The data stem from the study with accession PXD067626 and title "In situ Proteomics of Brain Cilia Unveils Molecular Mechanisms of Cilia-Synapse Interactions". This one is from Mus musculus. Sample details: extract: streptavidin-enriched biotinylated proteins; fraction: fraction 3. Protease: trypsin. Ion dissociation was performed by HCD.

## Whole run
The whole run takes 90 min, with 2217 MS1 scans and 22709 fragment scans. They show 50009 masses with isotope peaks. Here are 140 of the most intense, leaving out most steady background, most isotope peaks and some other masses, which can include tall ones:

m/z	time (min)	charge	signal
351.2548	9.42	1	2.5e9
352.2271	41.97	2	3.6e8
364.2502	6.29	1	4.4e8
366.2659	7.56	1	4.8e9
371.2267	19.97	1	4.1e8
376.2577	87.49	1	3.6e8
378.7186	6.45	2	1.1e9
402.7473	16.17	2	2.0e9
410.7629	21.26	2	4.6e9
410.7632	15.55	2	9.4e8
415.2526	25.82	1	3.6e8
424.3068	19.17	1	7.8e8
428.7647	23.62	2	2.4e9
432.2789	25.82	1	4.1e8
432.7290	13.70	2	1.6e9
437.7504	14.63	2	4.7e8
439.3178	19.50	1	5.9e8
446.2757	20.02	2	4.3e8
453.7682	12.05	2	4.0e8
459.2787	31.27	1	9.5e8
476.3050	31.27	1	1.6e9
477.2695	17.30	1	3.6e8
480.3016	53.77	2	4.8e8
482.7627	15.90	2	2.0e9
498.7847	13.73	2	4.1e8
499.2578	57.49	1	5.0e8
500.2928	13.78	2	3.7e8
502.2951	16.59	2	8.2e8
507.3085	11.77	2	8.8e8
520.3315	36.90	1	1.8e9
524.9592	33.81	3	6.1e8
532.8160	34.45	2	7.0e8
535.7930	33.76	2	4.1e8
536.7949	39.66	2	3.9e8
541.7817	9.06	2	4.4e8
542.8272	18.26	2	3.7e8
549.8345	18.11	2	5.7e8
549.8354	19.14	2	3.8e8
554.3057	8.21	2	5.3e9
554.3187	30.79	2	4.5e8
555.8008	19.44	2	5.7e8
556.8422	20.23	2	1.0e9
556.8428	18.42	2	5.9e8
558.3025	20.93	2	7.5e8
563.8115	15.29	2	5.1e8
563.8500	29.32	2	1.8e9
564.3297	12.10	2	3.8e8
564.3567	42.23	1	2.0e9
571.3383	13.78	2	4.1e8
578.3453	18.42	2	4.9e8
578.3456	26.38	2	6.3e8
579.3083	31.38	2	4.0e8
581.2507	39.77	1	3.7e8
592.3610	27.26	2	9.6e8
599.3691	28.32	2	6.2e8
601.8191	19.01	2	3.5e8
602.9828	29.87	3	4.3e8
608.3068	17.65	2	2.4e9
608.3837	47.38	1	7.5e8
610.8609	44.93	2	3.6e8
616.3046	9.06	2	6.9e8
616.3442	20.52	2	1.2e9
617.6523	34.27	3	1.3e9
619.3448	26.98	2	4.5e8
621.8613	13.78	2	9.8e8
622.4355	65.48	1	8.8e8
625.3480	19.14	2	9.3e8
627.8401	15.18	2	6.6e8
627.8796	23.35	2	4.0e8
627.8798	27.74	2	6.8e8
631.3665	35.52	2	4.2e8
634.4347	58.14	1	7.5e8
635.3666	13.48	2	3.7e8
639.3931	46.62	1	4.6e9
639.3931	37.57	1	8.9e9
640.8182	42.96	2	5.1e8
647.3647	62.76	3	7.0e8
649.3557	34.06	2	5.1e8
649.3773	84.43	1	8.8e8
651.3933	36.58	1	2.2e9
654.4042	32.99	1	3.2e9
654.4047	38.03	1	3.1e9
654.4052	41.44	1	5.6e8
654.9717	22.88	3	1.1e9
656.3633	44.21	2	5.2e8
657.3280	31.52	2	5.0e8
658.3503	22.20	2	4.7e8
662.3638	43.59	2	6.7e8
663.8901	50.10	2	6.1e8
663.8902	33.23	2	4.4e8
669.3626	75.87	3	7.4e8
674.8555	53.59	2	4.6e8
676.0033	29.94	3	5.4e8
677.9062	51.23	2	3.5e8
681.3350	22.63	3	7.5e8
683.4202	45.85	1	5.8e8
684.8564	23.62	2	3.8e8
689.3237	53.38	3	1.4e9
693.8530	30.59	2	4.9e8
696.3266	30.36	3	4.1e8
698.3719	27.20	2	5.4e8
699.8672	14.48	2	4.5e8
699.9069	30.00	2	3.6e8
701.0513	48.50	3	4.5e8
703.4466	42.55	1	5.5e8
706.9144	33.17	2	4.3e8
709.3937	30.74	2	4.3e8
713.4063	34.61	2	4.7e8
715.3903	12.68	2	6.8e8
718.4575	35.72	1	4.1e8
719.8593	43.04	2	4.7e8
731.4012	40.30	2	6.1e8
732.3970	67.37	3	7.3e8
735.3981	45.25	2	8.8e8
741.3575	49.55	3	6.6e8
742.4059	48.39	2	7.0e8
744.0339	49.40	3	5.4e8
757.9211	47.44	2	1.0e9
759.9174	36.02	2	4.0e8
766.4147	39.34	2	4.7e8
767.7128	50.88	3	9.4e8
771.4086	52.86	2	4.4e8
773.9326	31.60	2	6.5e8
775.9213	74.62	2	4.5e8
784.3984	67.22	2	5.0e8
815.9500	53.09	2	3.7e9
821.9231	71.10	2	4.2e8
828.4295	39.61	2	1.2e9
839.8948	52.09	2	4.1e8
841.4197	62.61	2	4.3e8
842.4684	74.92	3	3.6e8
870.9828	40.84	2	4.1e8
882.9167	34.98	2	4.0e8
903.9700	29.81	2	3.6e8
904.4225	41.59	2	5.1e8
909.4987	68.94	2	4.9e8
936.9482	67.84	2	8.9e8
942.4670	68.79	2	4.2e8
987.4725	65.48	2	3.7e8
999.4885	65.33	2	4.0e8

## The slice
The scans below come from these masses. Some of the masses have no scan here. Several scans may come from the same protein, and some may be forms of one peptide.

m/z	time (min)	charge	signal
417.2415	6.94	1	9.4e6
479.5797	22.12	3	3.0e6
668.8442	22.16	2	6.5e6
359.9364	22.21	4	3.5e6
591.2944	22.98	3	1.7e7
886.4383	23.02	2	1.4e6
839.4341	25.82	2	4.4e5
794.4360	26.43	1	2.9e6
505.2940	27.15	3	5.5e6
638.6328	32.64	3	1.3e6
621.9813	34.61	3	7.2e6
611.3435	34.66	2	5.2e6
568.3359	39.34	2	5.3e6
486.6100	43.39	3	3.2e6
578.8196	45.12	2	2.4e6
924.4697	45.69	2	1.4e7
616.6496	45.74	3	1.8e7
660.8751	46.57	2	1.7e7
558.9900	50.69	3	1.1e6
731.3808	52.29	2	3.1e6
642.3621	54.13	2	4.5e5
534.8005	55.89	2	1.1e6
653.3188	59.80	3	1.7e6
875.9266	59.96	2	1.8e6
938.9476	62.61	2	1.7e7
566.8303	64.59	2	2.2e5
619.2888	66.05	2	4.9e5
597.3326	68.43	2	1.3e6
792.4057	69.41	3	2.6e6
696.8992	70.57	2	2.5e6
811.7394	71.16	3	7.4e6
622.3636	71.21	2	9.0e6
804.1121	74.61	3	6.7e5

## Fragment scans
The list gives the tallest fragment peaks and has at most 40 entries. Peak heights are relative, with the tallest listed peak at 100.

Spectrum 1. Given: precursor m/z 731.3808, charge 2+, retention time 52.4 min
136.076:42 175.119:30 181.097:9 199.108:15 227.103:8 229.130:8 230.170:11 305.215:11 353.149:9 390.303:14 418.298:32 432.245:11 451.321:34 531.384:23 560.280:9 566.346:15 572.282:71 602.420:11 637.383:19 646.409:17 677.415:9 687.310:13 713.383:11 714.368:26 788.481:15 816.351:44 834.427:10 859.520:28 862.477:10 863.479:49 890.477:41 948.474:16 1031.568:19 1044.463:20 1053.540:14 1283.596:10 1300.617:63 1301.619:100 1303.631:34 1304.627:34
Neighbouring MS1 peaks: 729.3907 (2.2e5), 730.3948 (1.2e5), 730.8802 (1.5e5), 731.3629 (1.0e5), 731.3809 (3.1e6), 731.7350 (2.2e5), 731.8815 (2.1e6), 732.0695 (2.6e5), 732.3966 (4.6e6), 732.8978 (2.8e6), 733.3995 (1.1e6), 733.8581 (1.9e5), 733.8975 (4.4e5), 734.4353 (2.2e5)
ID: [TMTpro]-LIDEDYYAR, 99%
Source protein: Splicing factor 3B subunit 1 (Sf3b1, Q99NB9)
Fragment ions: 136.076 (immonium Y), 175.119 (y1), 229.130 (y2-NH3), 305.215 (intact tag), 390.303 (a1), 418.298 (b1), 531.384 (b2), 572.282 (y4), 646.409 (b3), 687.310 (y5), 816.351 (y6), 862.477 (a5), 890.477 (b5), 1044.463 (y8), 1053.540 (b6)

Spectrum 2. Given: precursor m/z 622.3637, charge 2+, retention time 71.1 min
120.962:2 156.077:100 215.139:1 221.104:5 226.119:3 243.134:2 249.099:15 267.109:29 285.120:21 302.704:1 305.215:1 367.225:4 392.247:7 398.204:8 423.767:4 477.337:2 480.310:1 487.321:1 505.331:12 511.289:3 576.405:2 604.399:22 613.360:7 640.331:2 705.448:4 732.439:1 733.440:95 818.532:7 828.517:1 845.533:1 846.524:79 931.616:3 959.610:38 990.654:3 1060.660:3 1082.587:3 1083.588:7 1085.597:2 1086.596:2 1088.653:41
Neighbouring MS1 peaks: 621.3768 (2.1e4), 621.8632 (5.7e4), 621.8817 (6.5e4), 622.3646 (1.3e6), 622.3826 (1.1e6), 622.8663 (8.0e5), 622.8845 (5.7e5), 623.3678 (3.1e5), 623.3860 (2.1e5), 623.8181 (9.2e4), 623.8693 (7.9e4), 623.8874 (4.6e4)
ID: [TMTpro]-SLVEIIEH, 99%
Source protein: Splicing factor 3B subunit 1 (Sf3b1, Q99NB9)
Fragment ions: 156.077 (y1), 215.139 (internal EI-CO), 243.134 (internal EI), 267.109 (y2-H2O), 285.120 (y2), 305.215 (intact tag), 392.247 (b1), 398.204 (y3), 477.337 (a2), 487.321 (b2-H2O), 505.331 (b2), 511.289 (y4), 576.405 (a3), 604.399 (b3), 613.360 (p-H2O^2), 640.331 (y5), 705.448 (a4), 733.440 (b4), 818.532 (a5), 828.517 (b5-H2O), 846.524 (b5), 931.616 (a6), 959.610 (b6), 1060.660 (a7), 1088.653 (b7)

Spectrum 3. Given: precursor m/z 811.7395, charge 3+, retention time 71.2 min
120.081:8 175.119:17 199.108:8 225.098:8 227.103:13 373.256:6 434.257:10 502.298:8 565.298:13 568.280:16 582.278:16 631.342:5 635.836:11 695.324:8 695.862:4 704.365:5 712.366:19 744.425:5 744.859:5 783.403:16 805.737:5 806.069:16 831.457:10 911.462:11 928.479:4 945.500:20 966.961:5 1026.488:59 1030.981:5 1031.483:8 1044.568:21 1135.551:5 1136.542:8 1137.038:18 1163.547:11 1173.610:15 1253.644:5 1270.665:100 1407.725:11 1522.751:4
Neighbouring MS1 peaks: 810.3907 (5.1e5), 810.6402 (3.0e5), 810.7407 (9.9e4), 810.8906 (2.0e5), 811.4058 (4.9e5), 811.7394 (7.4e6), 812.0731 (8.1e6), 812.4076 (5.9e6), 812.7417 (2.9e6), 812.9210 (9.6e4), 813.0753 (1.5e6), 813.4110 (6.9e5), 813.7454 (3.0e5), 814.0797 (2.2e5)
ID: [TMTpro]-EMFAQDHPEVNSLEEVVR, 99%
Source protein: NADP-dependent malic enzyme, mitochondrial (Me3, Q8BMF3)
Fragment ions: 120.081 (immonium F), 175.119 (y1), 199.108 (internal PE-CO), 227.103 (internal PE), 373.256 (y3), 434.257 (b1), 502.298 (y4), 565.298 (b2), 582.278 (b7^2), 631.342 (y5), 635.836 (y11^2), 695.324 (b9^2), 704.365 (y12^2), 712.366 (b3), 744.425 (y6), 744.859 (b10^2), 783.403 (b4), 805.737 (p-H2O^3), 806.069 (p-NH3^3), 831.457 (y7), 911.462 (b5), 928.479 (y8-NH3), 945.500 (y8), 1026.488 (b6), 1030.981 (b15^2), 1031.483 (b15^2 13C), 1044.568 (y9), 1135.551 (a7), 1163.547 (b7), 1173.610 (y10), 1253.644 (y11-NH3), 1270.665 (y11), 1407.725 (y12), 1522.751 (y13)

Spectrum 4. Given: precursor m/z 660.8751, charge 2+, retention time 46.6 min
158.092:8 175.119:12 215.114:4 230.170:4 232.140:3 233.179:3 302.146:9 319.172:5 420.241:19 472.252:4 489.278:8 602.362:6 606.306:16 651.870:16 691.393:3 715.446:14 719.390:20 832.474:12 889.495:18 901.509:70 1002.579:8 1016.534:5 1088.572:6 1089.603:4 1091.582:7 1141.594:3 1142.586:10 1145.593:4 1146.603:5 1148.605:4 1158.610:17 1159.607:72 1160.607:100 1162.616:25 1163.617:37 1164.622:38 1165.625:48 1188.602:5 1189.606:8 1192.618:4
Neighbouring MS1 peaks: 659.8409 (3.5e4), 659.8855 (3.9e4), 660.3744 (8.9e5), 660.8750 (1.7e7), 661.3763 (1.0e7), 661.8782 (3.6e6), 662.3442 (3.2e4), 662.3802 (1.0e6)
ID: [TMTpro]-DGEIIGLSGR, 99%
Source protein: Tripeptidyl-peptidase 2 (Tpp2, Q64514)
Fragment ions: 158.092 (y1-NH3), 175.119 (y1), 215.114 (y2-NH3), 232.140 (y2), 302.146 (y3-NH3), 319.172 (y3), 420.241 (b1), 472.252 (y5-NH3), 489.278 (y5), 602.362 (y6), 606.306 (b3), 651.870 (p-H2O^2), 691.393 (a4), 715.446 (y7), 719.390 (b4), 832.474 (b5), 889.495 (b6), 901.509 (y9), 1002.579 (b7), 1089.603 (b8)

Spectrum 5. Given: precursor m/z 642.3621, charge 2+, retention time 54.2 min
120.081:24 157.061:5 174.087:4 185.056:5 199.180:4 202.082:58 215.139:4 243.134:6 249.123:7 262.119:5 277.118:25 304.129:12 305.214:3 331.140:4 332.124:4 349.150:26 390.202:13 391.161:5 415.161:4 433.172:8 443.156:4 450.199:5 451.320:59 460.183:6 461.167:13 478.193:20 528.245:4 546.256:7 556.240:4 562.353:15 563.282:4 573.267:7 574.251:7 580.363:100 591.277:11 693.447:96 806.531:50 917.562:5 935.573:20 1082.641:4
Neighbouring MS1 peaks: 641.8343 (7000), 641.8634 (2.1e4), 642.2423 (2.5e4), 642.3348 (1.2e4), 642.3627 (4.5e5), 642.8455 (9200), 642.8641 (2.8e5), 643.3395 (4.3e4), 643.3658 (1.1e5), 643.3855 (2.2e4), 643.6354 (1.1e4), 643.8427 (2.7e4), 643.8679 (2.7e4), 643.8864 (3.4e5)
ID: SNFELLEK[TMTpro], 99%
Source protein: Protein-tyrosine kinase 2-beta (Ptk2b, Q9QVP9)
Fragment ions: 120.081 (immonium F), 174.087 (a2), 185.056 (b2-NH3), 202.082 (b2), 215.139 (internal EL-CO), 243.134 (internal EL), 249.123 (internal FE-CO), 262.119 (internal NF), 277.118 (internal FE), 305.214 (intact tag), 331.140 (b3-H2O), 332.124 (b3-NH3), 349.150 (b3), 390.202 (internal FEL), 391.161 (internal NFE), 450.199 (a4), 451.320 (y1), 460.183 (b4-H2O), 461.167 (b4-NH3), 478.193 (b4), 562.353 (y2-H2O), 563.282 (a5), 573.267 (b5-H2O), 574.251 (b5-NH3), 580.363 (y2), 591.277 (b5), 693.447 (y3), 806.531 (y4), 917.562 (y5-H2O), 935.573 (y5), 1082.641 (y6)

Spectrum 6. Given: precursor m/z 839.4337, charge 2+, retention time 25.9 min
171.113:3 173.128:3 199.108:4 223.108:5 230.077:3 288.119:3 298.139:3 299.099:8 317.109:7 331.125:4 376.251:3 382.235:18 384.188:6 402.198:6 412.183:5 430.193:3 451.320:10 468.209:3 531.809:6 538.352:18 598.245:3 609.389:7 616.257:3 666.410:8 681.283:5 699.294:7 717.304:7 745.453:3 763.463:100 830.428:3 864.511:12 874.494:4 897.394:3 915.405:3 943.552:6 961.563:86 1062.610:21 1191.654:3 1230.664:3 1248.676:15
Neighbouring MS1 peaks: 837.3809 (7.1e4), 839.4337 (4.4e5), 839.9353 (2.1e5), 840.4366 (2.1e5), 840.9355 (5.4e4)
ID: GGDSIGETPTPGASK[TMTpro], 99%
Source protein: Splicing factor 3B subunit 1 (Sf3b1, Q99NB9)
Fragment ions: 171.113 (internal IG), 199.108 (internal TP), 230.077 (b3), 288.119 (internal GET), 299.099 (b4-H2O), 317.109 (b4), 402.198 (a5), 412.183 (b5-H2O), 430.193 (b5), 451.320 (y1), 531.809 (y8^2), 538.352 (y2), 598.245 (b7-H2O), 609.389 (y3), 616.257 (b7), 666.410 (y4), 699.294 (b8-H2O), 717.304 (b8), 745.453 (y5-H2O), 763.463 (y5), 830.428 (p-H2O^2), 864.511 (y6), 897.394 (b10-H2O), 915.405 (b10), 943.552 (y7-H2O), 961.563 (y7), 1062.610 (y8), 1191.654 (y9), 1230.664 (y10-H2O), 1248.676 (y10)

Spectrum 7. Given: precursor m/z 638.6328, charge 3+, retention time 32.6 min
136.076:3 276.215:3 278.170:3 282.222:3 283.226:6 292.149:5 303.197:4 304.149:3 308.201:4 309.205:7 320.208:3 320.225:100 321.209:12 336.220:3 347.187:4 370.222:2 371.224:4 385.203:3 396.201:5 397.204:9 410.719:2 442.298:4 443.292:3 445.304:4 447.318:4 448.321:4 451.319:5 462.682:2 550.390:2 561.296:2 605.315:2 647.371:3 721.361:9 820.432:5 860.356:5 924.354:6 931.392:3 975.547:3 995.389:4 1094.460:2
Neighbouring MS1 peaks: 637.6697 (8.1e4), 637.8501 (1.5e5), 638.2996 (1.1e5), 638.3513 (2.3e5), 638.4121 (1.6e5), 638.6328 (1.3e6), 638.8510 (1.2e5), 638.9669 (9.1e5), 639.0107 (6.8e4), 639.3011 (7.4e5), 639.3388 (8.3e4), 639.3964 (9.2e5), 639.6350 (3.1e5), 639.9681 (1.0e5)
ID: [TMTpro]-AGC[Carbamidomethyl]QVVAPSDMM[Oxidation]DGR, 55% / [TMTpro]-AGC[Carbamidomethyl]QVVAPSDM[Oxidation]MDGR, 35%
Source protein: Delta-aminolevulinic acid dehydratase (Alad, P10518)
Fragment ions under the best match: 462.682 (y8^2), 721.361 (b4), 820.432 (b5), 860.356 (y8-CH4SO), 924.354 (y8), 931.392 (y9-CH4SO), 995.389 (y9), 1094.460 (y10)

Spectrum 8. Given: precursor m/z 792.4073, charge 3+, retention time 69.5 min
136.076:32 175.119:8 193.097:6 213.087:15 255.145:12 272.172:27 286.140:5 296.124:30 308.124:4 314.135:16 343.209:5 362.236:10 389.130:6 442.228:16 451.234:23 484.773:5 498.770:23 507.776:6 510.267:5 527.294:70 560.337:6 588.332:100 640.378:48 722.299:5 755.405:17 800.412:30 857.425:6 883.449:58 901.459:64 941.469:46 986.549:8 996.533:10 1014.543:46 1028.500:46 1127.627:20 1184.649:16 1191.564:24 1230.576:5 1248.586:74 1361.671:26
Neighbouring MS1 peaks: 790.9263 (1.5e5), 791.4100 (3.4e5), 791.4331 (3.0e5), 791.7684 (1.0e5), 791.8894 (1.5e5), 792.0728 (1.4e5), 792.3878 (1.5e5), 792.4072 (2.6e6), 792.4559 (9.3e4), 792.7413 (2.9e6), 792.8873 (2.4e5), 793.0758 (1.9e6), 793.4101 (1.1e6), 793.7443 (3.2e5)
ID: [TMTpro]-GPEPDTIIGYSGEDLPSAPR, 99%
Source protein: Neurofascin (Nfasc, Q810U3)
Fragment ions: 136.076 (immonium Y), 175.119 (y1), 213.087 (internal PD), 255.145 (y2-NH3), 272.172 (y2), 296.124 (internal PDT-H2O), 308.124 (internal GYS), 314.135 (internal PDT), 343.209 (y3), 362.236 (b1), 389.130 (internal SGED), 510.267 (y5-NH3), 527.294 (y5), 560.337 (a3), 588.332 (b3), 640.378 (y6), 755.405 (y7), 800.412 (b5), 883.449 (b6-H2O), 901.459 (b6), 941.469 (y9), 986.549 (a7), 996.533 (b7-H2O), 1014.543 (b7), 1028.500 (y10), 1127.627 (b8), 1184.649 (b9), 1191.564 (y11), 1230.576 (y12-H2O), 1248.586 (y12), 1361.671 (y13)

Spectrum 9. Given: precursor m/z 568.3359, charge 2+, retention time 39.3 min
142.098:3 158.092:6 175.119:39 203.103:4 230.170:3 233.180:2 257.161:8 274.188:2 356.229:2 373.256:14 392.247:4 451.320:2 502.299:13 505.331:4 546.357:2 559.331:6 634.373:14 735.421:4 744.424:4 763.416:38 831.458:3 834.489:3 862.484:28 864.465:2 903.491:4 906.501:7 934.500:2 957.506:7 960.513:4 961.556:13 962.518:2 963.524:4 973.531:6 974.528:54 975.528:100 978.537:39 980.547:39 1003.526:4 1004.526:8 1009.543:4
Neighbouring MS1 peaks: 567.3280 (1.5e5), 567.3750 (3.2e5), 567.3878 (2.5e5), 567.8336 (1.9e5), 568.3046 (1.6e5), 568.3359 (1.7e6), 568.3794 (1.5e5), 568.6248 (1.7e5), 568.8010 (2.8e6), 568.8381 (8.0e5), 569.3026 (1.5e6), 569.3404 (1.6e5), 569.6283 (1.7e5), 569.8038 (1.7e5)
Compared with scan 3, this peptide measures about 1297.54 Da lighter. Recurring here: that scan's y1, y3, y4 and y6.
ID: [TMTpro]-SLEEVVR, 99%
Source protein: NADP-dependent malic enzyme, mitochondrial (Me3, Q8BMF3)
Fragment ions: 158.092 (y1-NH3), 175.119 (y1), 257.161 (y2-NH3), 274.188 (y2), 356.229 (y3-NH3), 373.256 (y3), 392.247 (b1), 502.299 (y4), 505.331 (b2), 559.331 (p-H2O^2), 634.373 (b3), 735.421 (a4), 744.424 (y6), 763.416 (b4), 834.489 (a5), 862.484 (b5), 961.556 (b6)

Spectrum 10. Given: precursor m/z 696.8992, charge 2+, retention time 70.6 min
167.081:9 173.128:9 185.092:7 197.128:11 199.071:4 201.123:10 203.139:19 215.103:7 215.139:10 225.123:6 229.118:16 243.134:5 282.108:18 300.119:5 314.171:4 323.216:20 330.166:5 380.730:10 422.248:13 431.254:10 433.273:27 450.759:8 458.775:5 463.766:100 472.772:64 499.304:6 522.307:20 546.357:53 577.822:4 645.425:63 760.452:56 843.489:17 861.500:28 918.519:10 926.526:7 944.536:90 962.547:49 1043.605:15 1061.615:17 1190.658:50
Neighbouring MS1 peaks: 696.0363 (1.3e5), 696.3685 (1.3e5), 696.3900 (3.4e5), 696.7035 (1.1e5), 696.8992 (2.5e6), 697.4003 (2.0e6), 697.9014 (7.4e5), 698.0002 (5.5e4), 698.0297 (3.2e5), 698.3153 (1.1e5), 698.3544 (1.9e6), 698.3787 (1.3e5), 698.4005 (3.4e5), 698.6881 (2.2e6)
ID: [TMTpro]-QLVDTTVELA, 99%
Source protein: Splicing factor 3B subunit 1 (Sf3b1, Q99NB9)
Fragment ions: 173.128 (internal TV-CO), 201.123 (internal TV), 203.139 (y2), 215.103 (internal VD), 215.139 (internal EL-CO), 225.123 (internal EL-H2O), 229.118 (internal VE), 243.134 (internal EL), 314.171 (y3-H2O), 330.166 (internal TVE), 431.254 (y4), 433.273 (b1), 546.357 (b2), 645.425 (b3), 760.452 (b4), 843.489 (b5-H2O), 861.500 (b5), 944.536 (b6-H2O), 962.547 (b6), 1043.605 (b7-H2O), 1061.615 (b7), 1190.658 (b8)

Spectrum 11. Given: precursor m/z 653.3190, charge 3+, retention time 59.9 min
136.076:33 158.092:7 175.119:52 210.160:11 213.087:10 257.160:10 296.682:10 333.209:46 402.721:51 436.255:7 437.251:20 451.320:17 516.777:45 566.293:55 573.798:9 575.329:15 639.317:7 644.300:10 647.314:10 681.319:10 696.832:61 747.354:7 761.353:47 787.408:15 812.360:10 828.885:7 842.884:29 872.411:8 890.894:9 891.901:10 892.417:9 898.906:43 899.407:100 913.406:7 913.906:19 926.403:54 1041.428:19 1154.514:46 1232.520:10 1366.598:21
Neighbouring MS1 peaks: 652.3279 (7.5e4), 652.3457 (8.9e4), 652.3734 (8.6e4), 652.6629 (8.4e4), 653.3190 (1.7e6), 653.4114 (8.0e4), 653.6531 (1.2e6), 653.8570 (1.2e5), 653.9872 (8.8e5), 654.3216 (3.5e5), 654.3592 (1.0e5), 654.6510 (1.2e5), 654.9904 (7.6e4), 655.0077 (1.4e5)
ID: [TMTpro]-MRPDIDNMDEYVR, 99%
Source protein: Splicing factor 3B subunit 1 (Sf3b1, Q99NB9)
Fragment ions: 136.076 (immonium Y), 158.092 (y1-NH3), 175.119 (y1), 213.087 (internal PD), 257.160 (y2-NH3), 296.682 (b2^2), 402.721 (b4^2), 436.255 (b1), 437.251 (y3), 516.777 (b6^2), 566.293 (y4), 573.798 (b7^2), 575.329 (b2-NH3), 639.317 (b8^2), 647.314 (p-H2O^3), 681.319 (y5), 696.832 (b9^2), 761.353 (b10^2), 787.408 (b4-NH3), 812.360 (y6), 842.884 (b11^2), 892.417 (b12^2), 926.403 (y7), 1041.428 (y8), 1154.514 (y9), 1366.598 (y11)

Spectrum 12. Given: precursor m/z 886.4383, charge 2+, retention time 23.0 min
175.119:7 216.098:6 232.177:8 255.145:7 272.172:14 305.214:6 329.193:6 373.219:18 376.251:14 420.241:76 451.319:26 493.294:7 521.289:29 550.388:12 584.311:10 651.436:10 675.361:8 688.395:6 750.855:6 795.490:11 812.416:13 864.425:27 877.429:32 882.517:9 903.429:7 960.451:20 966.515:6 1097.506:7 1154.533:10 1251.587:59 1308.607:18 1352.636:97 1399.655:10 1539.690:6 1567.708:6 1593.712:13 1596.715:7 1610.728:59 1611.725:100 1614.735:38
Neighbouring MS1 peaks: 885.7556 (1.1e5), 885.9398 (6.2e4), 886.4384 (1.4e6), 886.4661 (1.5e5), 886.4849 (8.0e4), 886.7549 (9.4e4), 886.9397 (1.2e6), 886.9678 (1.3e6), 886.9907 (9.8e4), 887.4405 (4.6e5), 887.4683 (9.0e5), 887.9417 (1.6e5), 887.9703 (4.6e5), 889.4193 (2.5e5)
ID: [TMTpro]-DTPGHGSGWAETPR, 99%
Source protein: Splicing factor 3B subunit 1 (Sf3b1, Q99NB9)
Fragment ions: 175.119 (y1), 255.145 (y2-NH3), 272.172 (y2), 305.214 (intact tag), 373.219 (y3), 420.241 (b1), 493.294 (a2), 521.289 (b2), 675.361 (b4), 750.855 (b12^2), 812.416 (b5), 877.429 (p-H2O^2), 903.429 (y8), 960.451 (y9), 1097.506 (y10), 1154.533 (y11), 1251.587 (y12), 1352.636 (y13), 1399.655 (b11)

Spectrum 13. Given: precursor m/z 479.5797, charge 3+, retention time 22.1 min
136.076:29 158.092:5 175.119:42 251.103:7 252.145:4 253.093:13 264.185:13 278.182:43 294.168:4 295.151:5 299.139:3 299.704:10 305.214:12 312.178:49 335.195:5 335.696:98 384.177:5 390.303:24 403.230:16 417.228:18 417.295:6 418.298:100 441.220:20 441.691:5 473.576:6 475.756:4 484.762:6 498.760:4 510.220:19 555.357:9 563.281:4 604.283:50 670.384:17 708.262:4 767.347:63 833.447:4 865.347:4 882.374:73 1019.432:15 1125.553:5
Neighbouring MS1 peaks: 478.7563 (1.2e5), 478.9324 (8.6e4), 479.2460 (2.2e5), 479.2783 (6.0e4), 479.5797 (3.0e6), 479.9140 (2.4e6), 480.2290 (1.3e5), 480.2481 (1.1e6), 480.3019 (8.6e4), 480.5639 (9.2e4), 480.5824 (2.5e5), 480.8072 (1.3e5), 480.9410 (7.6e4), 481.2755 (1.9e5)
ID: [TMTpro]-IHDYYEHR, 99%
Source protein: Potassium/sodium hyperpolarization-activated cyclic nucleotide-gated channel 2 (Hcn2, O88703) (or a close relative)
Fragment ions: 136.076 (immonium Y), 158.092 (y1-NH3), 175.119 (y1), 253.093 (internal HD), 278.182 (b2^2), 294.168 (y2-H2O), 295.151 (y2-NH3), 305.214 (intact tag), 312.178 (y2), 335.696 (b3^2), 384.177 (y5^2), 390.303 (a1), 417.228 (b4^2), 418.298 (b1), 441.220 (y3), 441.691 (y6^2), 473.576 (p-H2O^3), 498.760 (b5^2), 510.220 (y7^2), 555.357 (b2), 563.281 (b6^2), 604.283 (y4), 670.384 (b3), 767.347 (y5), 833.447 (b4), 865.347 (y6-NH3), 882.374 (y6), 1019.432 (y7), 1125.553 (b6)

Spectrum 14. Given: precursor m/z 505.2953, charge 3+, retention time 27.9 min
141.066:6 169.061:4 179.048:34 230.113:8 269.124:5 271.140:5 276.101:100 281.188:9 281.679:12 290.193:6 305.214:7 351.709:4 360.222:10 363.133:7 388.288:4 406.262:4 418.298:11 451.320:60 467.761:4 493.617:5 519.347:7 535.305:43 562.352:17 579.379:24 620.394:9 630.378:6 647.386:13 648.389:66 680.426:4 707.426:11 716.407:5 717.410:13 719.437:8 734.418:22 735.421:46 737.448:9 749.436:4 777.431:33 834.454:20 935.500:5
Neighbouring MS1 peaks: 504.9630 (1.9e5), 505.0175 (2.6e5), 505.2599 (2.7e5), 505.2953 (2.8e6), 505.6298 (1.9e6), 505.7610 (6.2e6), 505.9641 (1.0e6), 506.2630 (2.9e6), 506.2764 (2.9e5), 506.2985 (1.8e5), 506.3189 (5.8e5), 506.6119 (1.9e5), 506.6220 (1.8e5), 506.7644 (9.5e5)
ID: [TMTpro]-TEIEGTQK[TMTpro], 99%
Source protein: Protein-tyrosine kinase 2-beta (Ptk2b, Q9QVP9)
Fragment ions: 230.113 (internal TQ), 281.679 (y2-NH3^2), 290.193 (y2^2), 305.214 (intact tag), 360.222 (y4-H2O^2), 406.262 (b1), 451.320 (y1), 535.305 (b2), 562.352 (y2-NH3), 579.379 (y2), 620.394 (a3), 630.378 (b3-H2O), 648.389 (b3), 680.426 (y3), 719.437 (y4-H2O), 737.448 (y4), 749.436 (a4), 777.431 (b4), 834.454 (b5), 935.500 (b6)

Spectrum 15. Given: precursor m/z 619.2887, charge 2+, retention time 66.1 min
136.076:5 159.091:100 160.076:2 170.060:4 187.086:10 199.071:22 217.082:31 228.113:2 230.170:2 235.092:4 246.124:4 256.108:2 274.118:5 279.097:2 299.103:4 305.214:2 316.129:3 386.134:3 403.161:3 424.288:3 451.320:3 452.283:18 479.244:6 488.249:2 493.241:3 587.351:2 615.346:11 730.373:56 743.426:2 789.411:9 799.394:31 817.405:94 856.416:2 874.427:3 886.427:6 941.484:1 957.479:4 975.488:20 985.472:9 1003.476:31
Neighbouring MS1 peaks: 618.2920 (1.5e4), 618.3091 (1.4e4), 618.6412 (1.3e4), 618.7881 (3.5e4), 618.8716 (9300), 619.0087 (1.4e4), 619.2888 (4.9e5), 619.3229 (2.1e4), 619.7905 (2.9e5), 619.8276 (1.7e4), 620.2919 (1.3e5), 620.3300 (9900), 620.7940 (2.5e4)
ID: [TMTpro]-FYDSWES, 95%
Source protein: Serine/threonine-protein kinase WNK1 (Wnk1, P83741) (or a close relative)
Fragment ions: 136.076 (immonium Y), 159.091 (immonium W), 217.082 (y2-H2O), 235.092 (y2), 246.124 (internal SW-CO), 256.108 (internal SW-H2O), 274.118 (internal SW), 279.097 (internal YD), 305.214 (intact tag), 316.129 (internal WE), 403.161 (y3-H2O), 424.288 (a1), 452.283 (b1), 587.351 (a2), 615.346 (b2), 730.373 (b3), 789.411 (a4), 799.394 (b4-H2O), 817.405 (b4), 975.488 (a5), 985.472 (b5-H2O), 1003.476 (b5)

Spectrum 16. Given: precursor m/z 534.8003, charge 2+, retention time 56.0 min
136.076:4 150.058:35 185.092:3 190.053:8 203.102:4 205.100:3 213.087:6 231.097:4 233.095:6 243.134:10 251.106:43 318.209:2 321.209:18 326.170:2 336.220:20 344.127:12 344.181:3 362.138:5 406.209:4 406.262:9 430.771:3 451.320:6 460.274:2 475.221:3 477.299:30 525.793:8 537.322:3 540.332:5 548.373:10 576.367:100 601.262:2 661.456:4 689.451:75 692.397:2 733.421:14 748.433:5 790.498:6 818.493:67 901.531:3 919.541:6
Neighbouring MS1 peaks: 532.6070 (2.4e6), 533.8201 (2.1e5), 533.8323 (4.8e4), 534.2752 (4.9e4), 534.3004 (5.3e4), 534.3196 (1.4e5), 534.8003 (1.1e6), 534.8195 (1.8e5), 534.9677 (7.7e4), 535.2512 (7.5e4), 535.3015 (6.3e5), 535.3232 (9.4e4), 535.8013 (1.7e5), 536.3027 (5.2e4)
ID: [TMTpro]-TAVLETM, 99%
Source protein: Delta-aminolevulinic acid dehydratase (Alad, P10518)
Fragment ions: 150.058 (y1), 203.102 (internal ET-CO), 213.087 (internal ET-H2O), 231.097 (internal ET), 233.095 (y2-H2O), 243.134 (internal LE), 251.106 (y2), 326.170 (internal LET-H2O), 344.181 (internal LET), 362.138 (y3-H2O), 406.262 (b1), 475.221 (y4-H2O), 477.299 (b2), 525.793 (p-H2O^2), 548.373 (a3), 576.367 (b3), 661.456 (a4), 689.451 (b4), 790.498 (a5), 818.493 (b5), 901.531 (b6-H2O), 919.541 (b6)

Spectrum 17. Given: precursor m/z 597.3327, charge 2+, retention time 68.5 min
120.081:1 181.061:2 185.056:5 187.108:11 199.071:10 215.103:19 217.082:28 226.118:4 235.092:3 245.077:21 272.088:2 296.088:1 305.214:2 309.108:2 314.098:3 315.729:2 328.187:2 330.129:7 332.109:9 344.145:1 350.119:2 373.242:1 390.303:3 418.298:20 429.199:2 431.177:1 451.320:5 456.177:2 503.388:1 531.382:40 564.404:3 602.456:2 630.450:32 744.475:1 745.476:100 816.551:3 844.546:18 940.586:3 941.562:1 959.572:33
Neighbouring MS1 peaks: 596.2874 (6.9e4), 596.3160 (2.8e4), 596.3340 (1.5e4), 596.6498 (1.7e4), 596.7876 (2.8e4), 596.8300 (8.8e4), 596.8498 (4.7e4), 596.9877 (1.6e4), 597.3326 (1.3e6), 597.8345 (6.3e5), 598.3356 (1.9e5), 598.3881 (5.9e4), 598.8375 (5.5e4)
ID: [TMTpro]-LLVDVDES, 99%
Source protein: Splicing factor 3B subunit 1 (Sf3b1, Q99NB9)
Fragment ions: 187.108 (internal VD-CO), 215.103 (internal VD), 217.082 (y2-H2O), 235.092 (y2), 245.077 (internal DE), 305.214 (intact tag), 328.187 (internal LVD), 330.129 (internal DVD), 332.109 (y3-H2O), 344.145 (internal VDE), 350.119 (y3), 390.303 (a1), 418.298 (b1), 429.199 (internal VDVD), 431.177 (y4-H2O), 503.388 (a2), 531.382 (b2), 602.456 (a3), 630.450 (b3), 745.476 (b4), 816.551 (a5), 844.546 (b5), 941.562 (b6-H2O), 959.572 (b6)

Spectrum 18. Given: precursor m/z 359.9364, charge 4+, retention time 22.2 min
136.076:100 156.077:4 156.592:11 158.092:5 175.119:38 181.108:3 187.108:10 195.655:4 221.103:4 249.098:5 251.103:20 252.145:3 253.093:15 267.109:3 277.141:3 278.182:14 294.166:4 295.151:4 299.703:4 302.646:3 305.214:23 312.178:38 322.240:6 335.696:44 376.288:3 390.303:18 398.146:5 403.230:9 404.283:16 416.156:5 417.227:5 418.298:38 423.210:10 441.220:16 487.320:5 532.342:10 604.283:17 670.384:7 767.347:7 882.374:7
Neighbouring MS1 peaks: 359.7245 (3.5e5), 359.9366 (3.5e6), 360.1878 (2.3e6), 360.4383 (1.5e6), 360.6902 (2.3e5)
The same neutral mass as scan 13, in a different charge state and at about the same time. The peaks in common include that scan's b3^2, b4^2, y1, y2, y3, y4, y5 and y6.
ID: [TMTpro]-IHDYYEHR, 99%
Source protein: Potassium/sodium hyperpolarization-activated cyclic nucleotide-gated channel 2 (Hcn2, O88703) (or a close relative)
Fragment ions: 136.076 (immonium Y), 156.592 (y2^2), 158.092 (y1-NH3), 175.119 (y1), 249.098 (internal EH-H2O), 253.093 (internal HD), 267.109 (internal EH), 278.182 (b2^2), 294.166 (y2-H2O), 295.151 (y2-NH3), 302.646 (y4^2), 305.214 (intact tag), 312.178 (y2), 335.696 (b3^2), 390.303 (a1), 416.156 (internal HDY), 417.227 (b4^2), 418.298 (b1), 423.210 (y3-H2O), 441.220 (y3), 604.283 (y4), 670.384 (b3), 767.347 (y5), 882.374 (y6)

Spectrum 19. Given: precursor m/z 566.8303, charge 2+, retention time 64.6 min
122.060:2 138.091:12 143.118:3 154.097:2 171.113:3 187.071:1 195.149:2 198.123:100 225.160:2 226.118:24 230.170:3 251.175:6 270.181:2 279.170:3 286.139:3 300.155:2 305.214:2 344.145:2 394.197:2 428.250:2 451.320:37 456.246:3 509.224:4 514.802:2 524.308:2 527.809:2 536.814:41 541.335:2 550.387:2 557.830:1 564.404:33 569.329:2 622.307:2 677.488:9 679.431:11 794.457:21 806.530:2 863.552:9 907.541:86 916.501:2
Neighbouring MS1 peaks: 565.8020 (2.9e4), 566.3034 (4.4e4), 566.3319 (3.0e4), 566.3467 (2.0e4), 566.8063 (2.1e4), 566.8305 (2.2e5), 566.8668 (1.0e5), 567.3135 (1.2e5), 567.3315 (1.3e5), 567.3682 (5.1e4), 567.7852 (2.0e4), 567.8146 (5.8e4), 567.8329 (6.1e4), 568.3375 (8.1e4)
ID: APGIDDIK[TMTpro], 98%
Source protein: Serine/threonine-protein kinase WNK1 (Wnk1, P83741)
Fragment ions: 143.118 (internal GI-CO), 171.113 (internal GI), 198.123 (a3), 226.118 (b3), 286.139 (internal GID), 305.214 (intact tag), 344.145 (internal IDD), 451.320 (y1), 557.830 (p-H2O^2), 564.404 (y2), 679.431 (y3), 794.457 (y4), 907.541 (y5)

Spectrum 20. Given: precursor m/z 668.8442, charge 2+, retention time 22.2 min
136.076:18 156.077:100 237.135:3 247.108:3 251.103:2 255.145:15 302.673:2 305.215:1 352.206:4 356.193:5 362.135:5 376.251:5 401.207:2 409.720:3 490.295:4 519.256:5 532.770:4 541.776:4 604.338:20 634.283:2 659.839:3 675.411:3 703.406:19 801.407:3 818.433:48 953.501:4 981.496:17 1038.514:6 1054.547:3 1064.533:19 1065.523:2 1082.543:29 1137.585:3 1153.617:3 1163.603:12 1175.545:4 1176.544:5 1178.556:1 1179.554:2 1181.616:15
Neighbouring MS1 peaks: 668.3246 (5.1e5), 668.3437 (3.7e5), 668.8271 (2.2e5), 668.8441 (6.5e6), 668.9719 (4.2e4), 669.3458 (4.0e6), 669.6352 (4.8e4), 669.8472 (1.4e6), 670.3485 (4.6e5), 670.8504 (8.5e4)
ID: [TMTpro]-ANNVDYTVH, 99%
Source protein: Tripeptidyl-peptidase 2 (Tpp2, Q64514)
Fragment ions: 136.076 (immonium Y), 156.077 (y1), 237.135 (y2-H2O), 255.145 (y2), 305.215 (intact tag), 356.193 (y3), 376.251 (b1), 490.295 (b2), 519.256 (y4), 604.338 (b3), 634.283 (y5), 659.839 (p-H2O^2), 675.411 (a4), 703.406 (b4), 801.407 (b5-NH3), 818.433 (b5), 953.501 (a6), 981.496 (b6), 1054.547 (a7), 1064.533 (b7-H2O), 1065.523 (b7-NH3), 1082.543 (b7), 1153.617 (a8), 1163.603 (b8-H2O), 1181.616 (b8)

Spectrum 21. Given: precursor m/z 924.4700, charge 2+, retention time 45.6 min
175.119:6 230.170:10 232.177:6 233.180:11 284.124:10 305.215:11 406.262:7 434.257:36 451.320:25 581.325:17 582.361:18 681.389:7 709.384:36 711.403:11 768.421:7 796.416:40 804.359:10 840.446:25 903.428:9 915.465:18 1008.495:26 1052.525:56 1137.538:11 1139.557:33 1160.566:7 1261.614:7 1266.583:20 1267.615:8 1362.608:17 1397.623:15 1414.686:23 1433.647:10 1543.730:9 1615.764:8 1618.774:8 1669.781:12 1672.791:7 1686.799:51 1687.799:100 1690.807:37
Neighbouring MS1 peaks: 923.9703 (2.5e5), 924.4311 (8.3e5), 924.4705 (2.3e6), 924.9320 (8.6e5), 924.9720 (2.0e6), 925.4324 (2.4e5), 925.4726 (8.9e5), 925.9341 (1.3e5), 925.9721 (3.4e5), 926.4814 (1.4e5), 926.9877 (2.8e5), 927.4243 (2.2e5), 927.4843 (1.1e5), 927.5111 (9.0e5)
ID: [TMTpro]-EFQSPDEEMK[TMTpro], 99%
Source protein: Splicing factor 3B subunit 1 (Sf3b1, Q99NB9)
Fragment ions: 305.215 (intact tag), 406.262 (a1), 434.257 (b1), 451.320 (y1), 581.325 (b2), 582.361 (y2), 681.389 (a3), 709.384 (b3), 711.403 (y3), 768.421 (a4), 796.416 (b4), 840.446 (y4), 915.465 (p-H2O^2), 1008.495 (b6), 1052.525 (y6), 1137.538 (b7), 1139.557 (y7), 1266.583 (b8), 1267.615 (y8), 1397.623 (b9), 1414.686 (y9)

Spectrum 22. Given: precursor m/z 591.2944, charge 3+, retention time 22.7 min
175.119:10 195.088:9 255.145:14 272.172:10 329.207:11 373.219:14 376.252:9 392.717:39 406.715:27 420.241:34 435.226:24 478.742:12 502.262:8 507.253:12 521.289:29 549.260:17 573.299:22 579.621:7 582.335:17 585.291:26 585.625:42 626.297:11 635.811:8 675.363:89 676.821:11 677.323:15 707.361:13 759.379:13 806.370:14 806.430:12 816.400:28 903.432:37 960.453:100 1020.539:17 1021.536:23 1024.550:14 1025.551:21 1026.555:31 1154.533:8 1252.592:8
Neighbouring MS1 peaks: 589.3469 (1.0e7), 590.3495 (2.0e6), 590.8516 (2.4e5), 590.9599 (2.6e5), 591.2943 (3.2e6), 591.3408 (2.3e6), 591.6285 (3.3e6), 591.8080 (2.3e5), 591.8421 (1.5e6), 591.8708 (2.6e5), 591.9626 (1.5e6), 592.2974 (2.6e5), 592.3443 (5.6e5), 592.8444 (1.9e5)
Same neutral mass as scan 12, at another charge and at about the same time. Recurring here: scan 12's b2, b4, y1, y2, y3, y8, y9 and y11.
ID: [TMTpro]-DTPGHGSGWAETPR, 99%
Source protein: Splicing factor 3B subunit 1 (Sf3b1, Q99NB9)
Fragment ions: 175.119 (y1), 195.088 (internal GH), 255.145 (y2-NH3), 272.172 (y2), 373.219 (y3), 406.715 (b5^2), 420.241 (b1), 435.226 (b6^2), 478.742 (b7^2), 502.262 (y4), 507.253 (b8^2), 521.289 (b2), 549.260 (y10^2), 573.299 (y5), 585.291 (p-H2O^3), 585.625 (p-H2O^3 13C), 626.297 (y12^2), 635.811 (b10^2), 675.363 (b4), 676.821 (y13^2), 677.323 (y13^2 13C), 759.379 (y6), 816.400 (y7), 903.432 (y8), 960.453 (y9), 1154.533 (y11), 1252.592 (b10-H2O)

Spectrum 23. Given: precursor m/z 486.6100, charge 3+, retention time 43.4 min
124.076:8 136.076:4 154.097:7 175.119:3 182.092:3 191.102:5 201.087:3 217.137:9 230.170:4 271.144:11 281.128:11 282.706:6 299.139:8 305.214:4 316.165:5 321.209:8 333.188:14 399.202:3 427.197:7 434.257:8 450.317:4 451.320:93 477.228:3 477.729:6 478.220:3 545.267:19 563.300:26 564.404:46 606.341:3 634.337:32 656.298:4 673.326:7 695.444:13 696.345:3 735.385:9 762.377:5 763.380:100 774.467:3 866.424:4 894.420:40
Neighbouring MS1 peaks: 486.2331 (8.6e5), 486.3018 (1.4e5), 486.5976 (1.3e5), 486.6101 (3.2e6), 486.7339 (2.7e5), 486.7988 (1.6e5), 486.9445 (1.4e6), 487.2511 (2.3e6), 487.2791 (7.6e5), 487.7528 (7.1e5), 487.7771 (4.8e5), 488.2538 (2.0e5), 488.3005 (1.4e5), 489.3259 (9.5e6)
ID: [TMTpro]-EEAEMLK[TMTpro], 99%
Source protein: Serine/threonine-protein kinase WNK1 (Wnk1, P83741) (or a close relative)
Fragment ions: 201.087 (internal EA), 282.706 (y2^2), 305.214 (intact tag), 434.257 (b1), 451.320 (y1), 563.300 (b2), 564.404 (y2), 606.341 (a3), 634.337 (b3), 695.444 (y3), 735.385 (a4), 763.380 (b4), 866.424 (a5), 894.420 (b5)

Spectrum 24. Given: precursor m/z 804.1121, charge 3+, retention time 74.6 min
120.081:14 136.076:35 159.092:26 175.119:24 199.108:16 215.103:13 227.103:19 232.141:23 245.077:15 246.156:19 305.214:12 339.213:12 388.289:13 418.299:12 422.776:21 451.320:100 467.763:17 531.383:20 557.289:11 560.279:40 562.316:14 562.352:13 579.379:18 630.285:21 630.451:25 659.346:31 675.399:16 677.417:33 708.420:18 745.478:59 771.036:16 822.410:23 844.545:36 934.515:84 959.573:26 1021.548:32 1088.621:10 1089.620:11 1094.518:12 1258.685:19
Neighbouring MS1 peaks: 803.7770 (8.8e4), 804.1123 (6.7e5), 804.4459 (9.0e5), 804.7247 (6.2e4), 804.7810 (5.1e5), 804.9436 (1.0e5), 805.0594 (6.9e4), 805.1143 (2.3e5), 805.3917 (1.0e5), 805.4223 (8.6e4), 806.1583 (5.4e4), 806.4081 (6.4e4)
Against scan 17, this peptide measures about 1216.66 Da heavier. Shared peaks include that scan's b1, b2, b3, b4, b5 and b6.
ID: [TMTpro]-LLVDVDESTLSPEEQK[TMTpro], 99%
Source protein: Splicing factor 3B subunit 1 (Sf3b1, Q99NB9)
Fragment ions: 199.108 (internal PE-CO), 215.103 (internal VD), 227.103 (internal PE), 245.077 (internal DE), 305.214 (intact tag), 418.299 (b1), 451.320 (y1), 467.763 (y5^2), 531.383 (b2), 562.352 (y2-NH3), 579.379 (y2), 630.451 (b3), 708.420 (y3), 745.478 (b4), 844.545 (b5), 934.515 (y5), 959.573 (b6), 1021.548 (y6), 1088.621 (b7), 1089.620 (b7 13C), 1258.685 (b9-H2O)

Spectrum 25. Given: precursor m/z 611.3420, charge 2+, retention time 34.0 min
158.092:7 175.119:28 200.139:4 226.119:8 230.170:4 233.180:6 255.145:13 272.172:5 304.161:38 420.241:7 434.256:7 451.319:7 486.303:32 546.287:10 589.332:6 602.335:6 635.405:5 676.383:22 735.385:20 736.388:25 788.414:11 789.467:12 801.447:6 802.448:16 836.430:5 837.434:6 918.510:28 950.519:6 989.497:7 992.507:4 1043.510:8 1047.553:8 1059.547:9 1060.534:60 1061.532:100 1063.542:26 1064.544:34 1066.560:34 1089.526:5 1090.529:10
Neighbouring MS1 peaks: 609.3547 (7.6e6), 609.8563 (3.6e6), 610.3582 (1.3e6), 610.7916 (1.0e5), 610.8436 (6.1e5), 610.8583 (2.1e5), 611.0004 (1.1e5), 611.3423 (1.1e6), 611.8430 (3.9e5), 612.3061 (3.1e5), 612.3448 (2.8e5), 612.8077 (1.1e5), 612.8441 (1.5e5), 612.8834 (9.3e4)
ID: [TMTpro]-DVTDTLPR selected as M+1, 85% / [TMTpro]-ELEIEER, 5%
Source protein: Cytochrome b5 reductase 4 (Cyb5r4, Q3TDX8)
Fragment ions under the best match: 158.092 (y1-NH3), 175.119 (y1), 255.145 (y2-NH3), 272.172 (y2), 420.241 (b1), 486.303 (y4), 602.335 (p-NH3^2), 735.385 (b4), 736.388 (b4 13C), 801.447 (y7), 802.448 (y7 13C), 836.430 (b5), 837.434 (b5 13C)

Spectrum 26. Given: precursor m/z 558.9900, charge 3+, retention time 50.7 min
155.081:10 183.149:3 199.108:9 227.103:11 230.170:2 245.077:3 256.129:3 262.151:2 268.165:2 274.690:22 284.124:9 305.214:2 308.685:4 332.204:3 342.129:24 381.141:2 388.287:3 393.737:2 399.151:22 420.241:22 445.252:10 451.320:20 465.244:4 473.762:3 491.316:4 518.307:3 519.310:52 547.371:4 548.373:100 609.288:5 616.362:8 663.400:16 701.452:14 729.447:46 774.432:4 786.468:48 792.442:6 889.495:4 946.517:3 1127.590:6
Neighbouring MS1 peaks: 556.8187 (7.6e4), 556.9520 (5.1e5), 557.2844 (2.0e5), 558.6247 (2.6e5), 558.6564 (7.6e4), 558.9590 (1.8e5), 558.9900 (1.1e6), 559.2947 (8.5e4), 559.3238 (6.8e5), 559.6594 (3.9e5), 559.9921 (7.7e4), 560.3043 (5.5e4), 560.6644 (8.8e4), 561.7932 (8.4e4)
ID: [TMTpro]-DVPLGPEDPK[TMTpro], 99%
Source protein: Neurofascin (Nfasc, Q810U3)
Fragment ions: 155.081 (internal GP), 199.108 (internal PE-CO), 227.103 (internal PE), 245.077 (internal ED), 268.165 (internal PLG), 274.690 (y2^2), 284.124 (internal GPE), 305.214 (intact tag), 332.204 (y3^2), 342.129 (internal PED), 399.151 (internal GPED), 420.241 (b1), 445.252 (y5^2), 451.320 (y1), 465.244 (y6-NH3^2), 473.762 (y6^2), 491.316 (a2), 519.310 (b2), 548.373 (y2), 609.288 (internal PLGPED), 616.362 (b3), 663.400 (y3), 701.452 (a4), 729.447 (b4), 774.432 (y4-H2O), 786.468 (b5), 792.442 (y4), 889.495 (y5), 946.517 (y6), 1127.590 (b8)

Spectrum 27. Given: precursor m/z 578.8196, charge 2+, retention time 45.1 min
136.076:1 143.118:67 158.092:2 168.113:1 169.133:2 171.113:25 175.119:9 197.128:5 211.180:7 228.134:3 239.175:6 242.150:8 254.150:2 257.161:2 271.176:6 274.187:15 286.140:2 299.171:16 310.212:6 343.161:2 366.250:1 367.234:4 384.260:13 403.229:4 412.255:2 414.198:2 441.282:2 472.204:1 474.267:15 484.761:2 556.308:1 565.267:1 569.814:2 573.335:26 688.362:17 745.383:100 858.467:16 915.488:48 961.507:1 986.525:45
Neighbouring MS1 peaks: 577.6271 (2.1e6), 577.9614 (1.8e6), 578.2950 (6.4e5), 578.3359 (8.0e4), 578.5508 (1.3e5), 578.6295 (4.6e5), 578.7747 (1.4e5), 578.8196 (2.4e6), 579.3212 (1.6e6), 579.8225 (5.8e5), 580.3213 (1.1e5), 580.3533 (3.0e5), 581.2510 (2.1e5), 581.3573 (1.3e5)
ID: [Acetyl]-GTAALGAELGVR, 45% / another sequence or form, 55%
Source protein: Phospholipid phosphatase 5 (Plpp5, Q3UMZ3), if the peptide is right
Fragment ions: 158.092 (y1-NH3), 175.119 (y1), 257.161 (y2-NH3), 274.187 (y2), 343.161 (b4), 556.308 (y5-NH3), 569.814 (p-H2O^2), 573.335 (y5)

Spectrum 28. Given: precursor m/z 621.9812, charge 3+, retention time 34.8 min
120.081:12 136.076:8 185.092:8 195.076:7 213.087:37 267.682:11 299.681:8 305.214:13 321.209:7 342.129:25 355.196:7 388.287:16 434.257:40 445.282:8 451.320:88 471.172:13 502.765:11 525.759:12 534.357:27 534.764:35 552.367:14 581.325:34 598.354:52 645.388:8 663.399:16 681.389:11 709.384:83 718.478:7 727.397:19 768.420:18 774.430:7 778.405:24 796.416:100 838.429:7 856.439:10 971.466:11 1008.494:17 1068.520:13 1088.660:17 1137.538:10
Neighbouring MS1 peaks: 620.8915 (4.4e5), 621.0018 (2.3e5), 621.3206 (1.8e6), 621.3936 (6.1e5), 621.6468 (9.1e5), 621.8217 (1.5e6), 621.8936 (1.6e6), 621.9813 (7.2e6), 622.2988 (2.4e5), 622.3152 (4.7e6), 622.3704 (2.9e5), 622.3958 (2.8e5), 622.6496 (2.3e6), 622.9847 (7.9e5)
Against scan 21, the neutral mass is about 16.00 Da heavier. Shared peaks include scan 21's b1, b2, b3, b4, b6, b7 and y1. Moved by the same mass: that scan's y2 to 598.354, y3 to 727.397, y4 to 856.439, y6 to 1068.520.
ID: [TMTpro]-EFQSPDEEM[Oxidation]K[TMTpro], 99%
Source protein: Splicing factor 3B subunit 1 (Sf3b1, Q99NB9)
Fragment ions: 120.081 (immonium F), 185.092 (internal SP), 213.087 (internal PD), 267.682 (y2-CH4SO^2), 299.681 (y2^2), 305.214 (intact tag), 342.129 (internal PDE), 355.196 (y3-H2O^2), 434.257 (b1), 451.320 (y1), 471.172 (internal PDEE), 502.765 (y6-CH4SO^2), 525.759 (y6-H2O^2), 534.357 (y2-CH4SO), 534.764 (y6^2), 581.325 (b2), 598.354 (y2), 663.399 (y3-CH4SO), 681.389 (a3), 709.384 (b3), 727.397 (y3), 768.420 (a4), 778.405 (b4-H2O), 796.416 (b4), 838.429 (y4-H2O), 856.439 (y4), 971.466 (y5), 1008.494 (b6), 1068.520 (y6), 1137.538 (b7)

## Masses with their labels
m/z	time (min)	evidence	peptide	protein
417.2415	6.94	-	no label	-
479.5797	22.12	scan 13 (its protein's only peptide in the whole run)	[TMTpro]-IHDYYEHR	Hcn2 (or a close relative) (rests on one peptide)
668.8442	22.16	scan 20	[TMTpro]-ANNVDYTVH	Tpp2
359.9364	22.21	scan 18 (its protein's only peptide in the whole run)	[TMTpro]-IHDYYEHR	Hcn2 (or a close relative) (rests on one peptide)
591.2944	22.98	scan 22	[TMTpro]-DTPGHGSGWAETPR	Sf3b1
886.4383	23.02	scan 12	[TMTpro]-DTPGHGSGWAETPR	Sf3b1
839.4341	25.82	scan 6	GGDSIGETPTPGASK[TMTpro]	Sf3b1
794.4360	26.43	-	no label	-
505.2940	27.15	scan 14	[TMTpro]-TEIEGTQK[TMTpro]	Ptk2b
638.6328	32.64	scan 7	[TMTpro]-AGC[Carbamidomethyl]QVVAPSDMM[Oxidation]DGR (site uncertain)	Alad
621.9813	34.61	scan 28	[TMTpro]-EFQSPDEEM[Oxidation]K[TMTpro]	Sf3b1
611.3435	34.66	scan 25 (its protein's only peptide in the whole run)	[TMTpro]-DVTDTLPR selected as M+1	Cyb5r4 (rests on one peptide)
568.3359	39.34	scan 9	[TMTpro]-SLEEVVR	Me3
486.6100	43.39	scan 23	[TMTpro]-EEAEMLK[TMTpro]	Wnk1 (or a close relative)
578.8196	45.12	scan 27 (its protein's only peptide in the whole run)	[Acetyl]-GTAALGAELGVR (only a guess)	Plpp5, if the peptide is right (rests on one peptide)
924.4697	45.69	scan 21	[TMTpro]-EFQSPDEEMK[TMTpro]	Sf3b1
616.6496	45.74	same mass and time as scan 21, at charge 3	[TMTpro]-EFQSPDEEMK[TMTpro]	Sf3b1
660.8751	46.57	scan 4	[TMTpro]-DGEIIGLSGR	Tpp2
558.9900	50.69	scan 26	[TMTpro]-DVPLGPEDPK[TMTpro]	Nfasc
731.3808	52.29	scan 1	[TMTpro]-LIDEDYYAR	Sf3b1
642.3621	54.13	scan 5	SNFELLEK[TMTpro]	Ptk2b
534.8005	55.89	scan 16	[TMTpro]-TAVLETM	Alad
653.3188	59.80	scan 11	[TMTpro]-MRPDIDNMDEYVR	Sf3b1
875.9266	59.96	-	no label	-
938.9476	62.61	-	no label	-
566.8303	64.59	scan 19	APGIDDIK[TMTpro]	Wnk1
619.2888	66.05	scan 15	[TMTpro]-FYDSWES	Wnk1 (or a close relative)
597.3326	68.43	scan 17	[TMTpro]-LLVDVDES	Sf3b1
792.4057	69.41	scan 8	[TMTpro]-GPEPDTIIGYSGEDLPSAPR	Nfasc
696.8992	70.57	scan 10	[TMTpro]-QLVDTTVELA	Sf3b1
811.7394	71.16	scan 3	[TMTpro]-EMFAQDHPEVNSLEEVVR	Me3
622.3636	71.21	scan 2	[TMTpro]-SLVEIIEH	Sf3b1
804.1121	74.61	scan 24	[TMTpro]-LLVDVDESTLSPEEQK[TMTpro]	Sf3b1

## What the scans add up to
- Scans 1, 2, 6, 10, 11, 12, 17, 21, 22, 24 and 28: 9 peptides of Splicing factor 3B subunit 1 (Sf3b1, Q99NB9). These scans cover residues 302-315, 319-333, 478-493, 582-590, 613-625, 685-692, 776-785 and 832-841 of its 1304 residues.
- Scans 3 and 9: 2 peptides of NADP-dependent malic enzyme, mitochondrial (Me3, Q8BMF3). These scans cover residues 387-404 of its 604 residues.
- Scans 4 and 20: 2 peptides of Tripeptidyl-peptidase 2 (Tpp2, Q64514). These scans cover residues 86-95 and 468-476 of its 1262 residues.
- Scans 5 and 14: 2 peptides of Protein-tyrosine kinase 2-beta (Ptk2b, Q9QVP9). These scans cover residues 199-206 and 937-944 of its 1009 residues.
- Scans 7 and 16: 2 peptides of Delta-aminolevulinic acid dehydratase (Alad, P10518). These scans cover residues 160-174 and 298-304 of its 330 residues.
- Scans 8 and 26: 2 peptides of Neurofascin (Nfasc, Q810U3). These scans cover residues 810-829 and 1146-1155 of its 1240 residues.
- Scans 15, 19 and 23: 3 peptides of Serine/threonine-protein kinase WNK1 (Wnk1, P83741). These scans cover residues 267-273, 283-289 and 1640-1647 of its 2377 residues. 2 of the peptides could also come from a close relative.